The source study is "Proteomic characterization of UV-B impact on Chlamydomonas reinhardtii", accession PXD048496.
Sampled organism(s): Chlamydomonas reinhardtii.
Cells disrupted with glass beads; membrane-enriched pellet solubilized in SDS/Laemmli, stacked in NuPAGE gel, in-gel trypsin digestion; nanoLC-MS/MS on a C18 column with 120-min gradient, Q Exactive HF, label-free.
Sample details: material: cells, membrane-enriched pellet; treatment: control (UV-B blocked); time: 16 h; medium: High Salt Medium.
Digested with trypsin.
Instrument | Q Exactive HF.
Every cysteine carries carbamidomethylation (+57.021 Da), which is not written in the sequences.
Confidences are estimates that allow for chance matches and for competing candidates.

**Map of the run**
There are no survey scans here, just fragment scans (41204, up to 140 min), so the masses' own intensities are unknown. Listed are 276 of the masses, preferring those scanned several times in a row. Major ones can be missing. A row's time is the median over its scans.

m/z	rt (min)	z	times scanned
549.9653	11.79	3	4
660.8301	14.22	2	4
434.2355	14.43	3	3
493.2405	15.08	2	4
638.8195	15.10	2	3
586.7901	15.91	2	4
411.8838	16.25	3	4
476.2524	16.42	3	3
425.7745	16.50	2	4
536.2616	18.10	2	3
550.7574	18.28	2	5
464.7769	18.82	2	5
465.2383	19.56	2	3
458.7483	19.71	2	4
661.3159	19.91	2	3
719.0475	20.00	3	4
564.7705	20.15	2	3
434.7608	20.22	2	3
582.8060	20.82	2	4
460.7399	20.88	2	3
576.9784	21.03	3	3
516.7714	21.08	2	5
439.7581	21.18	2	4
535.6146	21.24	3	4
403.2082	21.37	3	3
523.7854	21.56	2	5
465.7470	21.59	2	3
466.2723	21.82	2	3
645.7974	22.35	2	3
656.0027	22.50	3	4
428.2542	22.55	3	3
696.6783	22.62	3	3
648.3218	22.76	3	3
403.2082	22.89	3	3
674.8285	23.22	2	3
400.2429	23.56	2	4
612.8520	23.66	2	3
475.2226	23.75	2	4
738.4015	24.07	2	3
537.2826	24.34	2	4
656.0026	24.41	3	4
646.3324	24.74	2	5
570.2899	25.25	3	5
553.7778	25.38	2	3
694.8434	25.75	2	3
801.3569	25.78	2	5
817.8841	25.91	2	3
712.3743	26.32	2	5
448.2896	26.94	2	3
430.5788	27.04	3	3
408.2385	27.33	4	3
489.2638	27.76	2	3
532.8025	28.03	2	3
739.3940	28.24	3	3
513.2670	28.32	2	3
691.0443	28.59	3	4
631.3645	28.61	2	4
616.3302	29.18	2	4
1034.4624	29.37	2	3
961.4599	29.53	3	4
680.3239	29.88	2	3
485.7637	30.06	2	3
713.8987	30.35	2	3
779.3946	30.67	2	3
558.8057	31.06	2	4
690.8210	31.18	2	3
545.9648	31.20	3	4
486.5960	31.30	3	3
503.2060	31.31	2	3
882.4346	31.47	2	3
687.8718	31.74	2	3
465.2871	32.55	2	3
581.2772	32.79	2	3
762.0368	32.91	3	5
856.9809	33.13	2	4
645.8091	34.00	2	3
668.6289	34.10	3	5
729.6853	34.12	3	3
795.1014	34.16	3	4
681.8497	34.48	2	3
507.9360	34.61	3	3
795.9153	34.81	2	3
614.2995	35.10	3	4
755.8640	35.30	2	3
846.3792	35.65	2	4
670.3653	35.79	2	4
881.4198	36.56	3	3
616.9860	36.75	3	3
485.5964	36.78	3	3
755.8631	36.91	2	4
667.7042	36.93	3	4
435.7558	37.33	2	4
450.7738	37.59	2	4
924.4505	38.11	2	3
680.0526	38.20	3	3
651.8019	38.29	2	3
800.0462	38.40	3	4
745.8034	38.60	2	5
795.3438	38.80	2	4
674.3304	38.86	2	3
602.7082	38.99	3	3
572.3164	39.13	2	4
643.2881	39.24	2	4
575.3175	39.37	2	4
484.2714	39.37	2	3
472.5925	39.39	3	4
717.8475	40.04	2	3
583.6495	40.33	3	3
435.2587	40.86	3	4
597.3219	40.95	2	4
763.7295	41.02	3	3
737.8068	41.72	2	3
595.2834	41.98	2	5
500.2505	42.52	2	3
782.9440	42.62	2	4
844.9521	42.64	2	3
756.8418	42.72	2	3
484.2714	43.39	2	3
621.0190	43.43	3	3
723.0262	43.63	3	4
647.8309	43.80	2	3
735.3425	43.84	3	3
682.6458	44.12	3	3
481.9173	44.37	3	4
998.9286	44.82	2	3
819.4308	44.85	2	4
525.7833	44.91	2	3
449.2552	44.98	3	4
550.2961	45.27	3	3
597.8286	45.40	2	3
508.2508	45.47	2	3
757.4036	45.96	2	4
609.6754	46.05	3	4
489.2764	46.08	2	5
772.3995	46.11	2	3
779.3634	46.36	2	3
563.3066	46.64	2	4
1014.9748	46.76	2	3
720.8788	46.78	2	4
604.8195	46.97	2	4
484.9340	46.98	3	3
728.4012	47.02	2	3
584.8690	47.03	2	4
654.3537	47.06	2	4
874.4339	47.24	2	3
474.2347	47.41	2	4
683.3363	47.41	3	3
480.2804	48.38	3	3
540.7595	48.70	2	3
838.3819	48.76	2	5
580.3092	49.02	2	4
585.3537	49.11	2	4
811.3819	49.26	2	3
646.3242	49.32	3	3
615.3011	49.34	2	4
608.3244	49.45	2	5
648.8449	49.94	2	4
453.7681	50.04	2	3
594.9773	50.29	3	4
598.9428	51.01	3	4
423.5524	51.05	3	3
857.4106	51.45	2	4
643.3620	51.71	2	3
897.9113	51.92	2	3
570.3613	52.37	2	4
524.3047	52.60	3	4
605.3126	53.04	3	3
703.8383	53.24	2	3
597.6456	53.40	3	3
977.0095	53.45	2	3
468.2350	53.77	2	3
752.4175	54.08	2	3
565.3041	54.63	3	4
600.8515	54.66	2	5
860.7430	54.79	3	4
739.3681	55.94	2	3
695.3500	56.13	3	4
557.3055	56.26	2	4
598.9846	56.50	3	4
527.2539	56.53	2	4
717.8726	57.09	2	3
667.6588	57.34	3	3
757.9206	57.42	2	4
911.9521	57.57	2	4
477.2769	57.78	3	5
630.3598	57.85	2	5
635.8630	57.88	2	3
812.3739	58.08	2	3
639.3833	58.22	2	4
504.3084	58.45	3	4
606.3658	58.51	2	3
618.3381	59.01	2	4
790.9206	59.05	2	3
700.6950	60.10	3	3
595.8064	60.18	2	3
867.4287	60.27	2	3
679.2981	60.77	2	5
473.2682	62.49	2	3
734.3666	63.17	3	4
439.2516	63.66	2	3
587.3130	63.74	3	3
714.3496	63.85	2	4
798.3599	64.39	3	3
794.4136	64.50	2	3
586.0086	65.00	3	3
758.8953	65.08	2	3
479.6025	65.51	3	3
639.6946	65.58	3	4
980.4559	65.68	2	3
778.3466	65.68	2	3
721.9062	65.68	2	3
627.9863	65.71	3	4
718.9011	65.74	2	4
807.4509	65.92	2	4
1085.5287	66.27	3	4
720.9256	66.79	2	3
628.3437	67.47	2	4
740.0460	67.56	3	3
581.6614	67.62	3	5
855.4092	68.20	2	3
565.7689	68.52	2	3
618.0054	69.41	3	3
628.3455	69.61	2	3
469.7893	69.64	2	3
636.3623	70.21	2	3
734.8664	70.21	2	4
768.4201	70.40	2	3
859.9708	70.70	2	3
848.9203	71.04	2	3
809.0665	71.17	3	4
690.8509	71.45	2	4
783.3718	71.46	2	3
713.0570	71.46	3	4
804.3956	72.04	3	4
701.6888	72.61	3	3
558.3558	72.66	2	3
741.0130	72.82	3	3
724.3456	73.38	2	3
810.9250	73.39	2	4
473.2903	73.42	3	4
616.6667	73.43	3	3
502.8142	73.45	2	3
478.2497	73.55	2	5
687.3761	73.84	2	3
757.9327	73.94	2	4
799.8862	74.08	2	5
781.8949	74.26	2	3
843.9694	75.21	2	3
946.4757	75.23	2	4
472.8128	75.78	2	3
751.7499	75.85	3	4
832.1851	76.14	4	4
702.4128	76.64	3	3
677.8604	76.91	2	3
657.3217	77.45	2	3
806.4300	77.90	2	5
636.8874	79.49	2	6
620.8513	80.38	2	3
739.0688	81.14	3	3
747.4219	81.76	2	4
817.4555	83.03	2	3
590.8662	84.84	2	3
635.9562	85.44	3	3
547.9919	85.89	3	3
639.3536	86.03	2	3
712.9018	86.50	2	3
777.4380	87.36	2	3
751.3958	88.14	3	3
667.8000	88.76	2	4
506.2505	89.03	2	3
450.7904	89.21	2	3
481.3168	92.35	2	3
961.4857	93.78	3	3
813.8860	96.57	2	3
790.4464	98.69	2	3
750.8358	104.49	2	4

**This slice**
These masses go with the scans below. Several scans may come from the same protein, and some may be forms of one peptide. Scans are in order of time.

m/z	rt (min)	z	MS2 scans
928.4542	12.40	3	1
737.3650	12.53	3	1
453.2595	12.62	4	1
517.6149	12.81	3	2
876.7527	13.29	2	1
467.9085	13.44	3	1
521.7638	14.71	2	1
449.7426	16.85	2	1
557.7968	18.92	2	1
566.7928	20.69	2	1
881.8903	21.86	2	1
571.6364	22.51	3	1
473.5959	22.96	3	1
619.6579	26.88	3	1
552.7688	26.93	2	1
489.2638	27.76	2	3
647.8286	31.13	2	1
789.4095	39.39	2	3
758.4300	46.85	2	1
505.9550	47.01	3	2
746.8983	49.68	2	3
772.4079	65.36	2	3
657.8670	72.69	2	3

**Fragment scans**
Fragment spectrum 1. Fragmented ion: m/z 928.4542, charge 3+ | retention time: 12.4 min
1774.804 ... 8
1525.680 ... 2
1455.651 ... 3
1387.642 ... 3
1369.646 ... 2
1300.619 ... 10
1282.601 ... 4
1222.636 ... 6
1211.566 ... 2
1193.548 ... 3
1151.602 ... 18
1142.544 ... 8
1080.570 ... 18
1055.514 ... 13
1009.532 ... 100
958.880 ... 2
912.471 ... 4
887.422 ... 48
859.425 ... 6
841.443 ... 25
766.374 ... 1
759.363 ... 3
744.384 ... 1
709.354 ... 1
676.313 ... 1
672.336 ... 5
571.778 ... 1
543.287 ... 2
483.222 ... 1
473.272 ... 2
Matched peaks:
y5	473.272
y8	744.384
y9	841.443
y10	912.471
y11	1009.532
y12	1080.570
y13	1151.602
y14	1222.636
b5	543.287
b6	672.336
b7	759.363
b8	887.422
b10	1055.514
b11	1142.544
b11²⁺	571.778
b13	1300.619
b14	1387.642
b19	1774.804
b12-H2O	1211.566
b13-H2O	1282.601
b14-H2O	1369.646
a8	859.425
Call: RSEVAESQPASSASSSAAAPAPAAETAGPK - 99%
Protein: AIG1-type G domain-containing protein (CHLRE_17g734300v5, A0A2K3CR90)

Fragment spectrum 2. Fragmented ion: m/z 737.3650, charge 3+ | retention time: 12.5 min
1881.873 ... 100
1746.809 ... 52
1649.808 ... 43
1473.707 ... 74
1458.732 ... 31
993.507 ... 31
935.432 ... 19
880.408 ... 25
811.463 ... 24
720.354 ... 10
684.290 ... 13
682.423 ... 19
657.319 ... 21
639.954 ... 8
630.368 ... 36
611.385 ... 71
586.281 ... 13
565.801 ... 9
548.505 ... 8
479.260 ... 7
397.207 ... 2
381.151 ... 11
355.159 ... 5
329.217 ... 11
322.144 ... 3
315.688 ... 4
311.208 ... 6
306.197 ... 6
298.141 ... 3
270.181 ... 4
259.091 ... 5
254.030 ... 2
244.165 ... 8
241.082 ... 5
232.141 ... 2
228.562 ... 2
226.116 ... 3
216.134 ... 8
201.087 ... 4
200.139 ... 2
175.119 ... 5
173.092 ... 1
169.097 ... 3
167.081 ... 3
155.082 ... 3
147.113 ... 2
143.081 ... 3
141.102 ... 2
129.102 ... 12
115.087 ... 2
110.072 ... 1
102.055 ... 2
Matched peaks:
y1	147.113
y2	244.165
y6	611.385
y6²⁺	306.197
y7	682.423
y8	811.463
y18	1881.873
b2	216.134
b3	329.217
y1-H2O	129.102
b3-H2O	311.208
internal-PGA	226.116
internal-EAP	298.141
internal-PGAE	355.159
imm E	102.055
Call: SKLPGAEEEAEEEEAPAAKPK - 90%
Protein: Eukaryotic translation initiation factor 5B (CHLRE_02g078100v5, A0A2K3E0D8)

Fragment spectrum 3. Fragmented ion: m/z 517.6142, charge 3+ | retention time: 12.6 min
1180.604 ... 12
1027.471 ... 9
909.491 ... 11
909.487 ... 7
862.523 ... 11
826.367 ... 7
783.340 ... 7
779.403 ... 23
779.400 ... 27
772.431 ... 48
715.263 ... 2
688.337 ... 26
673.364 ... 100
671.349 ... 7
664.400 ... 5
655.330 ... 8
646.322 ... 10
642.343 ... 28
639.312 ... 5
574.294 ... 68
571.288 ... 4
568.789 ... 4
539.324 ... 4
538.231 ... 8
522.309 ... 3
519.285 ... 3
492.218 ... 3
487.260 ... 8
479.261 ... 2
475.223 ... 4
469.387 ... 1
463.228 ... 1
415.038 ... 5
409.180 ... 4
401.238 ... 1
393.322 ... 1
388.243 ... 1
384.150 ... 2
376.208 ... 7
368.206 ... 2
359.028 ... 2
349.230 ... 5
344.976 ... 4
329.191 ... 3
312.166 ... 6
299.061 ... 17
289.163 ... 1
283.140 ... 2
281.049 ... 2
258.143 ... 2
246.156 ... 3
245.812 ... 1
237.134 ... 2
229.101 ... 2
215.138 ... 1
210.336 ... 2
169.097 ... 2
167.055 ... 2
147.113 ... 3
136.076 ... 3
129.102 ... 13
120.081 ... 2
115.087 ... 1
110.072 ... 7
Matched peaks:
y3	329.191
y5	487.260
y6	574.294
y7	673.364
y8	772.431
y9	909.491
y12	1180.604
y13²⁺	655.330
b6	642.343
b7	779.403
y3-NH3	312.166
y13-H2O²⁺	646.322
internal-VH	237.134
internal-N[Deamidated]GVH	409.180
imm H	110.072
Call: KLEN[Deamidated]GVHVVSGTPGR - 95%
Protein: RNA helicase (CHLRE_03g199647v5, A0A2K3DZM1)

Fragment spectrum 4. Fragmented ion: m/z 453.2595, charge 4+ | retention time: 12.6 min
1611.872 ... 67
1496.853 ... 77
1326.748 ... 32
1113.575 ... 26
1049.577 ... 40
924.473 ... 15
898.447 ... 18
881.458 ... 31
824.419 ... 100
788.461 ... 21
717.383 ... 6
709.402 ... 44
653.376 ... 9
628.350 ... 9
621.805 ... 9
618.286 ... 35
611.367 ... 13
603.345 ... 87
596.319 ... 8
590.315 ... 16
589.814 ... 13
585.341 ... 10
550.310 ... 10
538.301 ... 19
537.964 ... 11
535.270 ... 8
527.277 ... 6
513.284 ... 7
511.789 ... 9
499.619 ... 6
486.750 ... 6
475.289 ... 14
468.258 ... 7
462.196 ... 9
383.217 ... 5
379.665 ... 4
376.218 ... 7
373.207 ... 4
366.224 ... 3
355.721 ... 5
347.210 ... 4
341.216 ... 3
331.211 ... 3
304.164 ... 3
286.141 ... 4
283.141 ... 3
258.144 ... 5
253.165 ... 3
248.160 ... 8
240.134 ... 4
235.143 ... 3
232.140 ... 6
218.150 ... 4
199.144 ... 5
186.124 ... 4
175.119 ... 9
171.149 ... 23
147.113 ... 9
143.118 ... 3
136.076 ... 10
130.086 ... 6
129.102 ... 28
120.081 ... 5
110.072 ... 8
Matched peaks:
y1	147.113
y2	248.160
y3	376.218
y4	475.289
y6	603.345
y7²⁺	366.224
y8	788.461
y11²⁺	550.310
y13	1326.748
y15	1496.853
y15³⁺	499.619
y16	1611.872
y16³⁺	537.964
b2	199.144
b10²⁺	511.789
y1-H2O	129.102
y1-NH3	130.086
b7-H2O²⁺	347.210
a2	171.149
internal-GK	186.124
internal-DGL	286.141
internal-RPVD	468.258
y16³⁺ isotope	538.301
Call: VVDGLARPVDGKGAVQTK - 99%
Protein: ATP synthase subunit alpha, chloroplastic (atpA, P26526)

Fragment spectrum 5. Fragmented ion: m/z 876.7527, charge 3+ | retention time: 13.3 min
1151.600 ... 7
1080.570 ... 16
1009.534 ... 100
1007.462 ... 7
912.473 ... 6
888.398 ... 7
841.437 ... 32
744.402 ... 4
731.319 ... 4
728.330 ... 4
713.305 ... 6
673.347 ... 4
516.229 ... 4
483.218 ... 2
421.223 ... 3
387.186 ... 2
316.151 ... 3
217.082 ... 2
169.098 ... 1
Matched peaks:
y7	673.347
y8	744.402
y9	841.437
y9²⁺	421.223
y10	912.473
y11	1009.534
y12	1080.570
y13	1151.600
b2	217.082
b3	316.151
b4	387.186
b5	516.229
b7	731.319
b7-H2O	713.305
internal-PA	169.098
Call: SEVAESQPASSASSSAAAPAPAAETAGPK selected as M+1 - 90%
Protein: AIG1-type G domain-containing protein (CHLRE_17g734300v5, A0A2K3CR90)

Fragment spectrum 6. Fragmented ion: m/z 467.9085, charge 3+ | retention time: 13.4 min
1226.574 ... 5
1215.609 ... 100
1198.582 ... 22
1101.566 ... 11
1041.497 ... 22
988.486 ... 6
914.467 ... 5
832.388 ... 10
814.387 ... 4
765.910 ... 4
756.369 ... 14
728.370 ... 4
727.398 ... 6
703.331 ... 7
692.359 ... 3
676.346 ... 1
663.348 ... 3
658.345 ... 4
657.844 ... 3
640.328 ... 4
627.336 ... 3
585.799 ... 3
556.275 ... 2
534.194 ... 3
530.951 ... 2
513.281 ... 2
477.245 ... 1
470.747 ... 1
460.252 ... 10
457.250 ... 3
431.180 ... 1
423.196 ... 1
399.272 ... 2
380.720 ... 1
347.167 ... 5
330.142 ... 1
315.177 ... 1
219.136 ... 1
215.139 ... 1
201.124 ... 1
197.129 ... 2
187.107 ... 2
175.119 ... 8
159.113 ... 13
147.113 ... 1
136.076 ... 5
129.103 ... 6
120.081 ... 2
Matched peaks:
y1	175.119
y3	347.167
y4	460.252
y6	703.331
y7	832.388
y8	988.486
y9	1101.566
y10	1215.609
y11²⁺	657.844
b2	187.107
y3-NH3	330.142
y10-NH3	1198.582
a2	159.113
internal-NLRE	513.281
y11²⁺ isotope	658.345
Call: SVNLRENELGDR - 99%
Protein: Uncharacterized protein (CHLRE_11g479250v5, A0A2K3D8J9)

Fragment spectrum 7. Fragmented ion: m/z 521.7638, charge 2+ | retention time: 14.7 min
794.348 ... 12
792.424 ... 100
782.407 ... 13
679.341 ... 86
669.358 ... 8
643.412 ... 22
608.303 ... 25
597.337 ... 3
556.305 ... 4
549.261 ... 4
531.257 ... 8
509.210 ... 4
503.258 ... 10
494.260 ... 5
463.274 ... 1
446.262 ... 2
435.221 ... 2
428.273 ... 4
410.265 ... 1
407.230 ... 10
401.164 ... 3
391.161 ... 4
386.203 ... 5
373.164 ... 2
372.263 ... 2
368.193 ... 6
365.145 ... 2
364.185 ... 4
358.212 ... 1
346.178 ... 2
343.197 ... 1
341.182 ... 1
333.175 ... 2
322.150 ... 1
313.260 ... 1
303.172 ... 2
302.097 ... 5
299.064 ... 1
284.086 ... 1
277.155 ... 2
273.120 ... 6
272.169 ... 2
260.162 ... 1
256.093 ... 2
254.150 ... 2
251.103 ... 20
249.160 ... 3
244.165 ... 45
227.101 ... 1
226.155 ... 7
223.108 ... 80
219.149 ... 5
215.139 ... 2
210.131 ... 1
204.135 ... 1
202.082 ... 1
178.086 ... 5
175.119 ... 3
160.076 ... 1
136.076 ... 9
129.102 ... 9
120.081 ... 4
Matched peaks:
y2	244.165
y3	407.230
y4	494.260
y5	608.303
y6	679.341
y7	792.424
b2	251.103
b3	364.185
b4	435.221
b5	549.261
y1-H2O	129.102
y2-H2O	226.155
b3-H2O	346.178
b5-H2O	531.257
a2	223.108
internal-NS	202.082
internal-YL-CO	249.160
internal-ANS	273.120
internal-YL	277.155
internal-NSY	365.145
internal-LANS	386.203
imm Y	136.076
Call: SYLANSYPK - 99%
Protein: ATP synthase subunit alpha, chloroplastic (atpA, P26526)

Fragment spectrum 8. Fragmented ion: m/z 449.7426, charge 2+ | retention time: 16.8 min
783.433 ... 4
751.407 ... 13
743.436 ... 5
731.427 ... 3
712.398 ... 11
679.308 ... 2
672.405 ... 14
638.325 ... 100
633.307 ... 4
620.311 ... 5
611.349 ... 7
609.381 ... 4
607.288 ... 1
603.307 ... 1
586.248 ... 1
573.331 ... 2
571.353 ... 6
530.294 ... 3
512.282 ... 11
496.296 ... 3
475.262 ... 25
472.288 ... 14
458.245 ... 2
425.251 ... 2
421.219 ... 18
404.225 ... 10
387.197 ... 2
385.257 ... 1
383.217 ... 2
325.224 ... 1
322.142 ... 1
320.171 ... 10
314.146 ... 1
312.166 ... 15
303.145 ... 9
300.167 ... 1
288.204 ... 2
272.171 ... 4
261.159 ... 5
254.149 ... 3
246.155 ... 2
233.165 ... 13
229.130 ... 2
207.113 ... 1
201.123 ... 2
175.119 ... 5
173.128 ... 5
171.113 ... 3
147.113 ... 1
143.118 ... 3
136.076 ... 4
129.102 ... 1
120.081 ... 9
Matched peaks:
y1	175.119
y2	246.155
y4	404.225
y5	475.262
y6	638.325
y7	751.407
b2	261.159
y2-NH3	229.130
y3-NH3	300.167
y4-NH3	387.197
y6-H2O	620.311
a2	233.165
internal-YAS	322.142
imm F	120.081
imm Y	136.076
Call: FLYASAAR - 99%
Protein: Cytochrome b-c1 complex subunit Rieske, mitochondrial (risp, Q8HEB4)

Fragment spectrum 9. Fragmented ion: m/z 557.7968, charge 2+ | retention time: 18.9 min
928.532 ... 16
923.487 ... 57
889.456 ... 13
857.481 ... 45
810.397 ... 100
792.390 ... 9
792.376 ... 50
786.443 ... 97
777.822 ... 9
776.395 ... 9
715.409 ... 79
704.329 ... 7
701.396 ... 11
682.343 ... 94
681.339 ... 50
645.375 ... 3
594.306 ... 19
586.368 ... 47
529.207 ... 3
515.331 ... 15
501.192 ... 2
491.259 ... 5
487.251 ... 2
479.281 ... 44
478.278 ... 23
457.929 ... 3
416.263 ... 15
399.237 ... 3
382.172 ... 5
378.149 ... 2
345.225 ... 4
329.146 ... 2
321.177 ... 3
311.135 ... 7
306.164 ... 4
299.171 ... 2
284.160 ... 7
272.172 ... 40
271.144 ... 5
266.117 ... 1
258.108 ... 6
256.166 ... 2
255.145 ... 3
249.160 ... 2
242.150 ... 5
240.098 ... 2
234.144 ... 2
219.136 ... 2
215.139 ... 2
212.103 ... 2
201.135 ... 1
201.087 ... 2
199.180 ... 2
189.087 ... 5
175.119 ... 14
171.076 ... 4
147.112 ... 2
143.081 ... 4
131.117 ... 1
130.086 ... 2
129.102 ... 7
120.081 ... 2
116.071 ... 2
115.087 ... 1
Matched peaks:
y1	175.119
y3	345.225
y4	416.263
y5	515.331
y6	586.368
y7	715.409
y8	786.443
y9	857.481
b3	258.108
b4	329.146
y4-NH3	399.237
b3-H2O	240.098
b4-H2O	311.135
b5-H2O	382.172
internal-AVA	242.150
internal-AVAG	299.171
Call: EGAAAEAVAGLR - 99%
Protein: AIG1-type G domain-containing protein (CHLRE_17g734300v5, A0A2K3CR90)

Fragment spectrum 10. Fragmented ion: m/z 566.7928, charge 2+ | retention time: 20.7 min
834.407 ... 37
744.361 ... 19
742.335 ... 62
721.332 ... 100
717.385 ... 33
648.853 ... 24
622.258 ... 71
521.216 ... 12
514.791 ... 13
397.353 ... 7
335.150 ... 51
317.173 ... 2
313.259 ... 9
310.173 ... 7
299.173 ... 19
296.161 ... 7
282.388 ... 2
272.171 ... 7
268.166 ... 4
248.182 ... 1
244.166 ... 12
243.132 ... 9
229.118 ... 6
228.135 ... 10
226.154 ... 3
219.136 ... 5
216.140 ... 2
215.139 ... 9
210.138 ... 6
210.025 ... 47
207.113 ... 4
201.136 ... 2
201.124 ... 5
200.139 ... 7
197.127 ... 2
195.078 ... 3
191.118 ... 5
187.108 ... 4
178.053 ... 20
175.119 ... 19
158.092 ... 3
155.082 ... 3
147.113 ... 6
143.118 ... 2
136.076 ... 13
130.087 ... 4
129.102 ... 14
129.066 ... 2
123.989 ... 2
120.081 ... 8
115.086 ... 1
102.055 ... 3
Matched peaks:
y1	175.119
y2	335.150
y4	521.216
y5	622.258
y6	721.332
y7	834.407
b3	299.173
y1-NH3	158.092
internal-LN-CO	200.139
internal-VT	201.124
internal-LN	228.135
Call: ALNLVTADCR - 99%
Protein: Protein kinase domain-containing protein (CHLRE_06g310100v5, A0A2K3DRM4)

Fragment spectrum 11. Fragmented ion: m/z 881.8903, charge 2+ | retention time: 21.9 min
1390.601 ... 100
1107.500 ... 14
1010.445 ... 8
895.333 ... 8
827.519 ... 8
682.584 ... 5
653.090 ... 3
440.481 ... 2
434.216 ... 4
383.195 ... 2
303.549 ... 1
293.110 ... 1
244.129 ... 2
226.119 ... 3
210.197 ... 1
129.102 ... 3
Matched peaks:
y3	434.216
y7	895.333
y9	1107.500
y12	1390.601
b9-H2O	1010.445
internal-DK	244.129
internal-PADV	383.195
Call: [Acetyl]-SDKPADVICEGDVCR - 90%
Protein: Thioredoxin domain-containing protein (CHLRE_02g094100v5, A8I9L1)

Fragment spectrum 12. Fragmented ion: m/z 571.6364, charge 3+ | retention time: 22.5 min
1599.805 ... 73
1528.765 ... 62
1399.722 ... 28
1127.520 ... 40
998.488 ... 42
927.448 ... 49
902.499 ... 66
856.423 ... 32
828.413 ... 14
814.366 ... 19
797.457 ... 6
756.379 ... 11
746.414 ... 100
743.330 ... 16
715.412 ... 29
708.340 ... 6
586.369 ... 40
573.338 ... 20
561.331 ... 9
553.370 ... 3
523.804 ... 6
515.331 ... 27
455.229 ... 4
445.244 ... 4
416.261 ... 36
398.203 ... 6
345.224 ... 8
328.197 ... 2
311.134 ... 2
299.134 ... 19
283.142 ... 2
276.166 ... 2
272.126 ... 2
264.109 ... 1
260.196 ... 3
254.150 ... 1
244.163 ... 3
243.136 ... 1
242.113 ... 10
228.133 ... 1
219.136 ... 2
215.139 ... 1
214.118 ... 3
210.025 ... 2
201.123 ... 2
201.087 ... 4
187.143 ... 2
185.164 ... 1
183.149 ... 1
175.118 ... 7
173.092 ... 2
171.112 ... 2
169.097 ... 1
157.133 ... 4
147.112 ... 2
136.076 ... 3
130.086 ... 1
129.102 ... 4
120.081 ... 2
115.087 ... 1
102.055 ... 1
Relative to scan 9, the neutral mass is about 598.31 Da heavier. Shared peaks include that scan's y1, y3, y4, y5, y6 and y7. Moved by the same mass: scan 9's b3 to 856.423 (b8 here), b4 to 927.448 (b9 here).
Matched peaks:
y1	175.118
y3	345.224
y4	416.261
y5	515.331
y6	586.369
y7	715.412
y14	1399.722
y15	1528.765
y16	1599.805
b8	856.423
b9	927.448
b10	998.488
b11	1127.520
y3-NH3	328.197
y15-NH3²⁺	756.379
b9-H2O²⁺	455.229
a2	157.133
internal-AV	171.112
internal-AE-CO	173.092
internal-AE	201.087
internal-AAA	214.118
internal-VAG	228.133
imm E	102.055
Call: LAEEREGAAAEAVAGLR - 99%
Protein: AIG1-type G domain-containing protein (CHLRE_17g734300v5, A0A2K3CR90)

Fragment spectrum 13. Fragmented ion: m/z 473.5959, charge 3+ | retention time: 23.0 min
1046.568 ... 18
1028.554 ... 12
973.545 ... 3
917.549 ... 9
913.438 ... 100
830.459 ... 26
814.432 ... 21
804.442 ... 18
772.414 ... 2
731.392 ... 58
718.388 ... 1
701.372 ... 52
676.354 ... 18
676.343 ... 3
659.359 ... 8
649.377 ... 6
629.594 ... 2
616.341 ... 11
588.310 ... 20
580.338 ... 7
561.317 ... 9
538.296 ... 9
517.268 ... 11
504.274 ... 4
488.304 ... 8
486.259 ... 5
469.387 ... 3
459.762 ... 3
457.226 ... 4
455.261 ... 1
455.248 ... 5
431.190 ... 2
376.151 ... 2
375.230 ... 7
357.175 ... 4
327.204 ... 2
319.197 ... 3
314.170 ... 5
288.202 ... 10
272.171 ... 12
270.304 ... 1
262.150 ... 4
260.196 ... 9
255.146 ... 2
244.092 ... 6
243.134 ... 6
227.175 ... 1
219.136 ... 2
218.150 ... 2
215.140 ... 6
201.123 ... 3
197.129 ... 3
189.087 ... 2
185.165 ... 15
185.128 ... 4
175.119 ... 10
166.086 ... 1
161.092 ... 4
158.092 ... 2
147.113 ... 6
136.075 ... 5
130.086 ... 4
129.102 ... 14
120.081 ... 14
Matched peaks:
y1	147.113
y2	218.150
y3	319.197
y5	561.317
y6	676.354
y7	804.442
y9	1046.568
y10²⁺	580.338
y12²⁺	659.359
b2	189.087
y1-H2O	129.102
y1-NH3	130.086
y2-NH3	201.123
y9-H2O	1028.554
a2	161.092
Call: TSALELKDIETAK - 99%
Protein: Translation initiation factor eIF2B subunit alpha (CHLRE_16g687518v5, A0A2K3CW67)

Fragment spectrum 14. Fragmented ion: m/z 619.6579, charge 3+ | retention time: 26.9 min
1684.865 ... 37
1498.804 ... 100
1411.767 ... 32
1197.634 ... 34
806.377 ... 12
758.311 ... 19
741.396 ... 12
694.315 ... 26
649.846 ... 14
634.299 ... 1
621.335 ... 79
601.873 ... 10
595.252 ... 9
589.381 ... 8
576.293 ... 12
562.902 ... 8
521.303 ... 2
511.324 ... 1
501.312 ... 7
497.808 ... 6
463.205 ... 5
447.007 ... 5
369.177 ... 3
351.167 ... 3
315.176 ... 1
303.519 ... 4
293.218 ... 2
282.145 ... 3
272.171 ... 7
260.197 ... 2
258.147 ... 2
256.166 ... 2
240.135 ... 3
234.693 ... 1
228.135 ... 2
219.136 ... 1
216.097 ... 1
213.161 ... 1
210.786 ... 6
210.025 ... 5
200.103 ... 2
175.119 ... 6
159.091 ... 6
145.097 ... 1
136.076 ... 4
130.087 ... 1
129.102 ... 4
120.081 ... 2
Matched peaks:
y1	175.119
y4	501.312
y10	1197.634
y11²⁺	649.846
y12	1411.767
y13	1498.804
y14	1684.865
y13-NH3²⁺	741.396
a2	145.097
internal-AQ	200.103
internal-VQ	228.135
imm W	159.091
Call: TAWSLTPAQREDVVQR - 90%
Protein: Uncharacterized protein (CHLRE_11g479250v5, A0A2K3D8J9)

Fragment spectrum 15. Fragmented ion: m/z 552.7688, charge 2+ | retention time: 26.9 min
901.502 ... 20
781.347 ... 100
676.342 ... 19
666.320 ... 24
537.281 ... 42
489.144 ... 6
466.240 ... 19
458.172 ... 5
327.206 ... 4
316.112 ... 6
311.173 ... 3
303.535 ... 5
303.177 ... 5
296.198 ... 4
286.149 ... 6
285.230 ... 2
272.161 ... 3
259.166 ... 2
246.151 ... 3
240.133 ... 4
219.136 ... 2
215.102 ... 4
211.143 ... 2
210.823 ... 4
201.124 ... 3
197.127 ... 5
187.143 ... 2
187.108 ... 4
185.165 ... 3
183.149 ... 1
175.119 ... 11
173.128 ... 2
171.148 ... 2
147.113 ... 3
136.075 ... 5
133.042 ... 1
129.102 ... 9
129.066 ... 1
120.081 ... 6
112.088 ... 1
Matched peaks:
y1	175.119
y2	303.177
y3	466.240
y4	537.281
y5	666.320
y6	781.347
y2-NH3	286.149
a2	197.127
a3	296.198
internal-VD-CO	187.108
internal-VD	215.102
internal-DEA	316.112
imm R-NH3	112.088
imm Y	136.075
Call: [Gln->pyro-Glu]-QLVDEAYQR - 99%
Protein: PPM-type phosphatase domain-containing protein (CHLRE_01g030200v5, A8HQG8)

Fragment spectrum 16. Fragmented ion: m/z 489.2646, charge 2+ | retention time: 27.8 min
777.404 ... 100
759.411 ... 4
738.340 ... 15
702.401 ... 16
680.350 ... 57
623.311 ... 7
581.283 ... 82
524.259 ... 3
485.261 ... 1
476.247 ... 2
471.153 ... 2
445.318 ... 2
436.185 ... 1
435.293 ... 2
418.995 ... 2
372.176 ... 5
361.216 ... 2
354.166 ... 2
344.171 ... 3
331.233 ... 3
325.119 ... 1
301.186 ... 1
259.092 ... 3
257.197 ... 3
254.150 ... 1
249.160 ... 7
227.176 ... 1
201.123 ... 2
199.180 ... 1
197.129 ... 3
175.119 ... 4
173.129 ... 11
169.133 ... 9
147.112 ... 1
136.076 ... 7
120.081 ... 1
Matched peaks:
y1	175.119
y3	524.259
y4	581.283
y5	680.350
y6	777.404
b2	201.123
y2-NH3	344.171
a2	173.129
internal-VP-CO	169.133
internal-VP	197.129
internal-PVG	254.150
imm Y	136.076
Call: TVPVGYWR - 99%
Protein: Large ribosomal subunit protein bL9c (CHLRE_12g556050v5, A0A2K3D5T7)

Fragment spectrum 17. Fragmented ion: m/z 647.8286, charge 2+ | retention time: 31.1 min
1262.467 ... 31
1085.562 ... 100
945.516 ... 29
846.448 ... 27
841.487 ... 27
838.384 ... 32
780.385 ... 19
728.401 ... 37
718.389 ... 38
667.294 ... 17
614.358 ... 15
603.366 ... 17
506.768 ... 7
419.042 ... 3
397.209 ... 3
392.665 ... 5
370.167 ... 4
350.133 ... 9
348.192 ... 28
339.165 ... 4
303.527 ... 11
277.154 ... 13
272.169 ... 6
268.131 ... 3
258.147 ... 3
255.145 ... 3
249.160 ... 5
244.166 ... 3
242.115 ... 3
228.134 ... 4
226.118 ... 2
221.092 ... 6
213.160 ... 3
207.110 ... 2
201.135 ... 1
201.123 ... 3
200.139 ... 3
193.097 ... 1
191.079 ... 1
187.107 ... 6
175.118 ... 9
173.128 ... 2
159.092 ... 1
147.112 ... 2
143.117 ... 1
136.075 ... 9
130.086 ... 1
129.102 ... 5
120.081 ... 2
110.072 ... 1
Matched peaks:
y1	175.118
y5	603.366
y6	718.389
y7	846.448
y8	945.516
b2	221.092
b3	350.133
a2	193.097
imm Y	136.075
Call: YGEVQDVVVMR - 99%
Protein: RRM domain-containing protein (CHLRE_12g560300v5, A0A2K3D5I3)

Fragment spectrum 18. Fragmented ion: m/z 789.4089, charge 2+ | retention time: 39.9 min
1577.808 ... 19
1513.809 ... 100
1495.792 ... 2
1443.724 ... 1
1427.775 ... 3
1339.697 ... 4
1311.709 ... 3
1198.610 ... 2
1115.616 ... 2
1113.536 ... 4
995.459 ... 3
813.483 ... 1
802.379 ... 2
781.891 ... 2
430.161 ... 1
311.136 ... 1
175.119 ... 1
Matched peaks:
y1	175.119
b3	311.136
y7-CH4SO	813.483
b10-CH4SO	1113.536
b12-CH4SO	1339.697
precursor	1577.808
Call: [Gln->pyro-Glu]-QAQAYREM[Oxidation]SLLLR - 60%
Protein: ATP synthase subunit alpha, chloroplastic (atpA, P26526), if the peptide is right

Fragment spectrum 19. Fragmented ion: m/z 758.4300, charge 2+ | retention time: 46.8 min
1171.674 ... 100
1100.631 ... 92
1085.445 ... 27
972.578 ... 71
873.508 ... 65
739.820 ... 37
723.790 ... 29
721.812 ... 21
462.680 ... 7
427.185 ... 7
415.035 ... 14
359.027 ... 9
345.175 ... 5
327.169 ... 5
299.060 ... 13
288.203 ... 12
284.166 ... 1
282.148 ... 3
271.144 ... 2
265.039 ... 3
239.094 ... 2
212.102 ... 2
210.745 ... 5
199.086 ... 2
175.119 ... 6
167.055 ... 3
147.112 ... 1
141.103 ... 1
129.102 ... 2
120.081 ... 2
Matched peaks:
y1	175.119
y7	873.508
y8	972.578
y9	1100.631
y10	1171.674
b4	345.175
b4-H2O	327.169
Call: ASSVAQVLNTLKER - 90%
Protein: ATP synthase subunit alpha, chloroplastic (atpA, P26526)

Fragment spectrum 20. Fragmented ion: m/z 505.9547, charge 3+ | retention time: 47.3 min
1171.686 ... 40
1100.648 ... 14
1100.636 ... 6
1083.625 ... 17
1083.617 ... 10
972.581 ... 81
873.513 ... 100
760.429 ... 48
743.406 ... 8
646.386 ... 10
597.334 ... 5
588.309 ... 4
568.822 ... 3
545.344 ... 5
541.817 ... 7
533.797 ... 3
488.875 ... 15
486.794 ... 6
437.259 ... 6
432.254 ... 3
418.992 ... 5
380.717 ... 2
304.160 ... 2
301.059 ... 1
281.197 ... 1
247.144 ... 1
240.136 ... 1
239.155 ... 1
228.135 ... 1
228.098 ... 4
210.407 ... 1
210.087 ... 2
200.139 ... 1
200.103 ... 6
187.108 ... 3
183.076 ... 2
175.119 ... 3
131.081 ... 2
Same neutral mass as scan 19, in a different charge state and at about the same time. The peaks in common include that scan's y1, y7, y8, y9 and y10.
Matched peaks:
y1	175.119
y2	304.160
y3	432.254
y4	545.344
y5	646.386
y6	760.429
y6²⁺	380.717
y7	873.513
y7²⁺	437.259
y8	972.581
y8²⁺	486.794
y9	1100.648
y10	1171.686
y6-NH3	743.406
y9-NH3	1083.617
y9-H2O²⁺	541.817
b3-H2O	228.098
a2	131.081
internal-SV	187.108
internal-AQ	200.103
internal-QV-CO	200.139
internal-QV	228.135
Call: ASSVAQVLNTLKER - 99%
Protein: ATP synthase subunit alpha, chloroplastic (atpA, P26526)

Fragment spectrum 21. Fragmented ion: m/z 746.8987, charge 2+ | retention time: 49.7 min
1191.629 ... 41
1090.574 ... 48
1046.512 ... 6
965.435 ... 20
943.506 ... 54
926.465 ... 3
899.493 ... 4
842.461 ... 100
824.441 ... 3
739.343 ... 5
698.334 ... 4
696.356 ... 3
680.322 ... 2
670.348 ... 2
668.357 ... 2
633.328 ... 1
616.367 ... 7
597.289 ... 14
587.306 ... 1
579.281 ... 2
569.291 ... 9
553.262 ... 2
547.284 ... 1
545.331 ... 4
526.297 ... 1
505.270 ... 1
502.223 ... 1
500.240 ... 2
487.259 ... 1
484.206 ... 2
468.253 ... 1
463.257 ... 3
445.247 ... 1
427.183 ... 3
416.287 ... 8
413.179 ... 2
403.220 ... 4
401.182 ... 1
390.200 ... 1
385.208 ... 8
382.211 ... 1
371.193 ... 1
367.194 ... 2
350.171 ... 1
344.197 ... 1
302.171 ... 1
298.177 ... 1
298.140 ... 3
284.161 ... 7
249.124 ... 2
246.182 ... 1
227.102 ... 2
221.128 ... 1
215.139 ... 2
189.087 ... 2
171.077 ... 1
Matched peaks:
y2	246.182
y4	416.287
y5	545.331
y6	616.367
y8	842.461
y9	943.506
y10	1090.574
y11	1191.629
b2	189.087
b3	302.171
b4	403.220
y9-H2O²⁺	463.257
y11-H2O²⁺	587.306
b2-H2O	171.077
b3-H2O	284.161
b4-H2O	385.208
b6-H2O	633.328
internal-TL	215.139
internal-TF-CO	221.128
internal-PE	227.102
internal-TF	249.124
internal-PEA	298.140
internal-TFT	350.171
internal-AEGL	371.193
internal-PEAE	427.183
internal-PEAEG	484.206
internal-PEAEGL	597.289
Call: STLTFTPEAEGLVK - 99%
Protein: ATP synthase subunit alpha, chloroplastic (atpA, P26526)
Likely co-fragmented peptide: AGALNVPEWYDAGK (2+, m/z 745.87): y4 390.200, b6 526.297, y5 553.262, y6 739.343, y8 965.435

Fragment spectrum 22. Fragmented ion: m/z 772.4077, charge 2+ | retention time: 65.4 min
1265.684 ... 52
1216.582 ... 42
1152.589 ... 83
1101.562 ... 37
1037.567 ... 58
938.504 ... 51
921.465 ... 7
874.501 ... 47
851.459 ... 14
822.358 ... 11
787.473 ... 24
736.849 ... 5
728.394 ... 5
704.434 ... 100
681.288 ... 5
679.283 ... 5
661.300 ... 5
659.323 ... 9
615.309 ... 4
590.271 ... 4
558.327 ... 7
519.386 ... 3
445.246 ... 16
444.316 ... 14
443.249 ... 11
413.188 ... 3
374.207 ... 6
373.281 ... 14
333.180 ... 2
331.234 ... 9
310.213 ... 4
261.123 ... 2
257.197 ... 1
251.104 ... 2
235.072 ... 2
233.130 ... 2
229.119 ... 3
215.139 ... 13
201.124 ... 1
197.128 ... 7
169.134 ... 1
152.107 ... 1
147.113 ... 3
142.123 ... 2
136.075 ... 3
Matched peaks:
y1	147.113
y3	331.234
y4	444.316
y6	704.434
y7	851.459
y8	938.504
y9	1101.562
y10	1216.582
b2	215.139
b4	443.249
y7-CH4SO	787.473
y8-CH4SO	874.501
y8-NH3	921.465
y9-CH4SO	1037.567
y10-CH4SO	1152.589
b2-H2O	197.128
b3-H2O	310.213
b7-H2O	822.358
internal-LD-CO	201.124
internal-LD	229.119
internal-PY-CO	233.130
internal-SM[Oxidation]	235.072
internal-YS	251.104
internal-PY	261.123
internal-PYL	374.207
internal-PYLA	445.246
internal-PYLAL	558.327
imm Y	136.075
Call: LTLDYSM[Oxidation]PYLALK - 99%
Protein: Uncharacterized protein (CHLRE_05g241950v5, A8I528)

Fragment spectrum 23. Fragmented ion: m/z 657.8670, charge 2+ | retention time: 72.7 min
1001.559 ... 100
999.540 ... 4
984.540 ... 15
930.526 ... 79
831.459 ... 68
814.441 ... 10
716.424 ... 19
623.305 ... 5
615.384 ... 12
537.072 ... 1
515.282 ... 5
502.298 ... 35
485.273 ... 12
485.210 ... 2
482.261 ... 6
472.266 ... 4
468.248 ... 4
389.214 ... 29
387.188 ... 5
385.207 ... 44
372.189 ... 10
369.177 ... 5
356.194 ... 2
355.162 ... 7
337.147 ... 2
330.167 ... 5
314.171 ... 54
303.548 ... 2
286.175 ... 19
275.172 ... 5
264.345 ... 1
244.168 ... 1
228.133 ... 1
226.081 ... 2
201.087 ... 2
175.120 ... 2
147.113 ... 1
Matched peaks:
y1	147.113
y2	275.172
y3	389.214
y4	502.298
y5	615.384
y6	716.424
y7	831.459
y8	930.526
y9	1001.559
b2	201.087
b3	314.171
b4	385.207
y3-NH3	372.189
y4-NH3	485.273
y7-NH3	814.441
y9-NH3	984.540
a3	286.175
internal-LN	228.133
internal-DTI	330.167
internal-LNQ	356.194
internal-AVDT	387.188
Call: [Formyl]-TAIAVDTILNQK - 90%
Protein: ATP synthase subunit alpha, chloroplastic (atpA, P26526)

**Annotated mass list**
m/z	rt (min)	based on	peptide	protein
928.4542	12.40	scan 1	RSEVAESQPASSASSSAAAPAPAAETAGPK	AIG1-type G domain-containing protein (A0A2K3CR90)
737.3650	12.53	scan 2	SKLPGAEEEAEEEEAPAAKPK	Eukaryotic translation initiation factor 5B (A0A2K3E0D8)
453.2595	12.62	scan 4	VVDGLARPVDGKGAVQTK	atpA
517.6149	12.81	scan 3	KLEN[Deamidated]GVHVVSGTPGR	RNA helicase (A0A2K3DZM1)
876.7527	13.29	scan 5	SEVAESQPASSASSSAAAPAPAAETAGPK selected as M+1	AIG1-type G domain-containing protein (A0A2K3CR90)
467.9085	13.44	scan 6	SVNLRENELGDR	Uncharacterized protein (A0A2K3D8J9)
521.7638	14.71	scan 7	SYLANSYPK	atpA
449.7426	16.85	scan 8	FLYASAAR	risp
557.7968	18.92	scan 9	EGAAAEAVAGLR	AIG1-type G domain-containing protein (A0A2K3CR90)
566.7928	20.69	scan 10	ALNLVTADCR	Protein kinase domain-containing protein (A0A2K3DRM4)
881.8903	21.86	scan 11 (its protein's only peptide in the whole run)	[Acetyl]-SDKPADVICEGDVCR	Thioredoxin domain-containing protein (A8I9L1) (rests on one peptide)
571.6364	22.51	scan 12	LAEEREGAAAEAVAGLR	AIG1-type G domain-containing protein (A0A2K3CR90)
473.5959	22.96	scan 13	TSALELKDIETAK	Translation initiation factor eIF2B subunit alpha (A0A2K3CW67)
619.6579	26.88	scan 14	TAWSLTPAQREDVVQR	Uncharacterized protein (A0A2K3D8J9)
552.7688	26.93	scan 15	[Gln->pyro-Glu]-QLVDEAYQR	PPM-type phosphatase domain-containing protein (A8HQG8)
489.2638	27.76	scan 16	TVPVGYWR	Large ribosomal subunit protein bL9c (A0A2K3D5T7)
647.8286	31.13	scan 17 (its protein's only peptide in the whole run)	YGEVQDVVVMR	RRM domain-containing protein (A0A2K3D5I3) (rests on one peptide)
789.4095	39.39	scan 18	[Gln->pyro-Glu]-QAQAYREM[Oxidation]SLLLR (uncertain)	atpA, if the peptide is right
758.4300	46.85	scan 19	ASSVAQVLNTLKER	atpA
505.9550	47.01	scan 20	ASSVAQVLNTLKER	atpA
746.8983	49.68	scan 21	STLTFTPEAEGLVK	atpA
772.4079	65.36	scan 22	LTLDYSM[Oxidation]PYLALK	Uncharacterized protein (A8I528)
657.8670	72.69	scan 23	[Formyl]-TAIAVDTILNQK	atpA

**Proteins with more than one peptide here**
- Scans 1, 5, 9 and 12: 4 peptides of AIG1-type G domain-containing protein (CHLRE_17g734300v5, A0A2K3CR90). These scans cover residues 9-38 and 263-279 of its 967 residues.
- Scans 4, 7, 19, 20, 21 and 23: 5 peptides of ATP synthase subunit alpha, chloroplastic (atpA, P26526). These scans cover residues 108-125, 177-188, 203-216, 463-471 and 478-491 of its 508 residues. Scan 18 may belong here too.
- Scans 6 and 14: 2 peptides of Uncharacterized protein (CHLRE_11g479250v5, A0A2K3D8J9). These scans cover residues 2-17 and 411-422 of its 533 residues.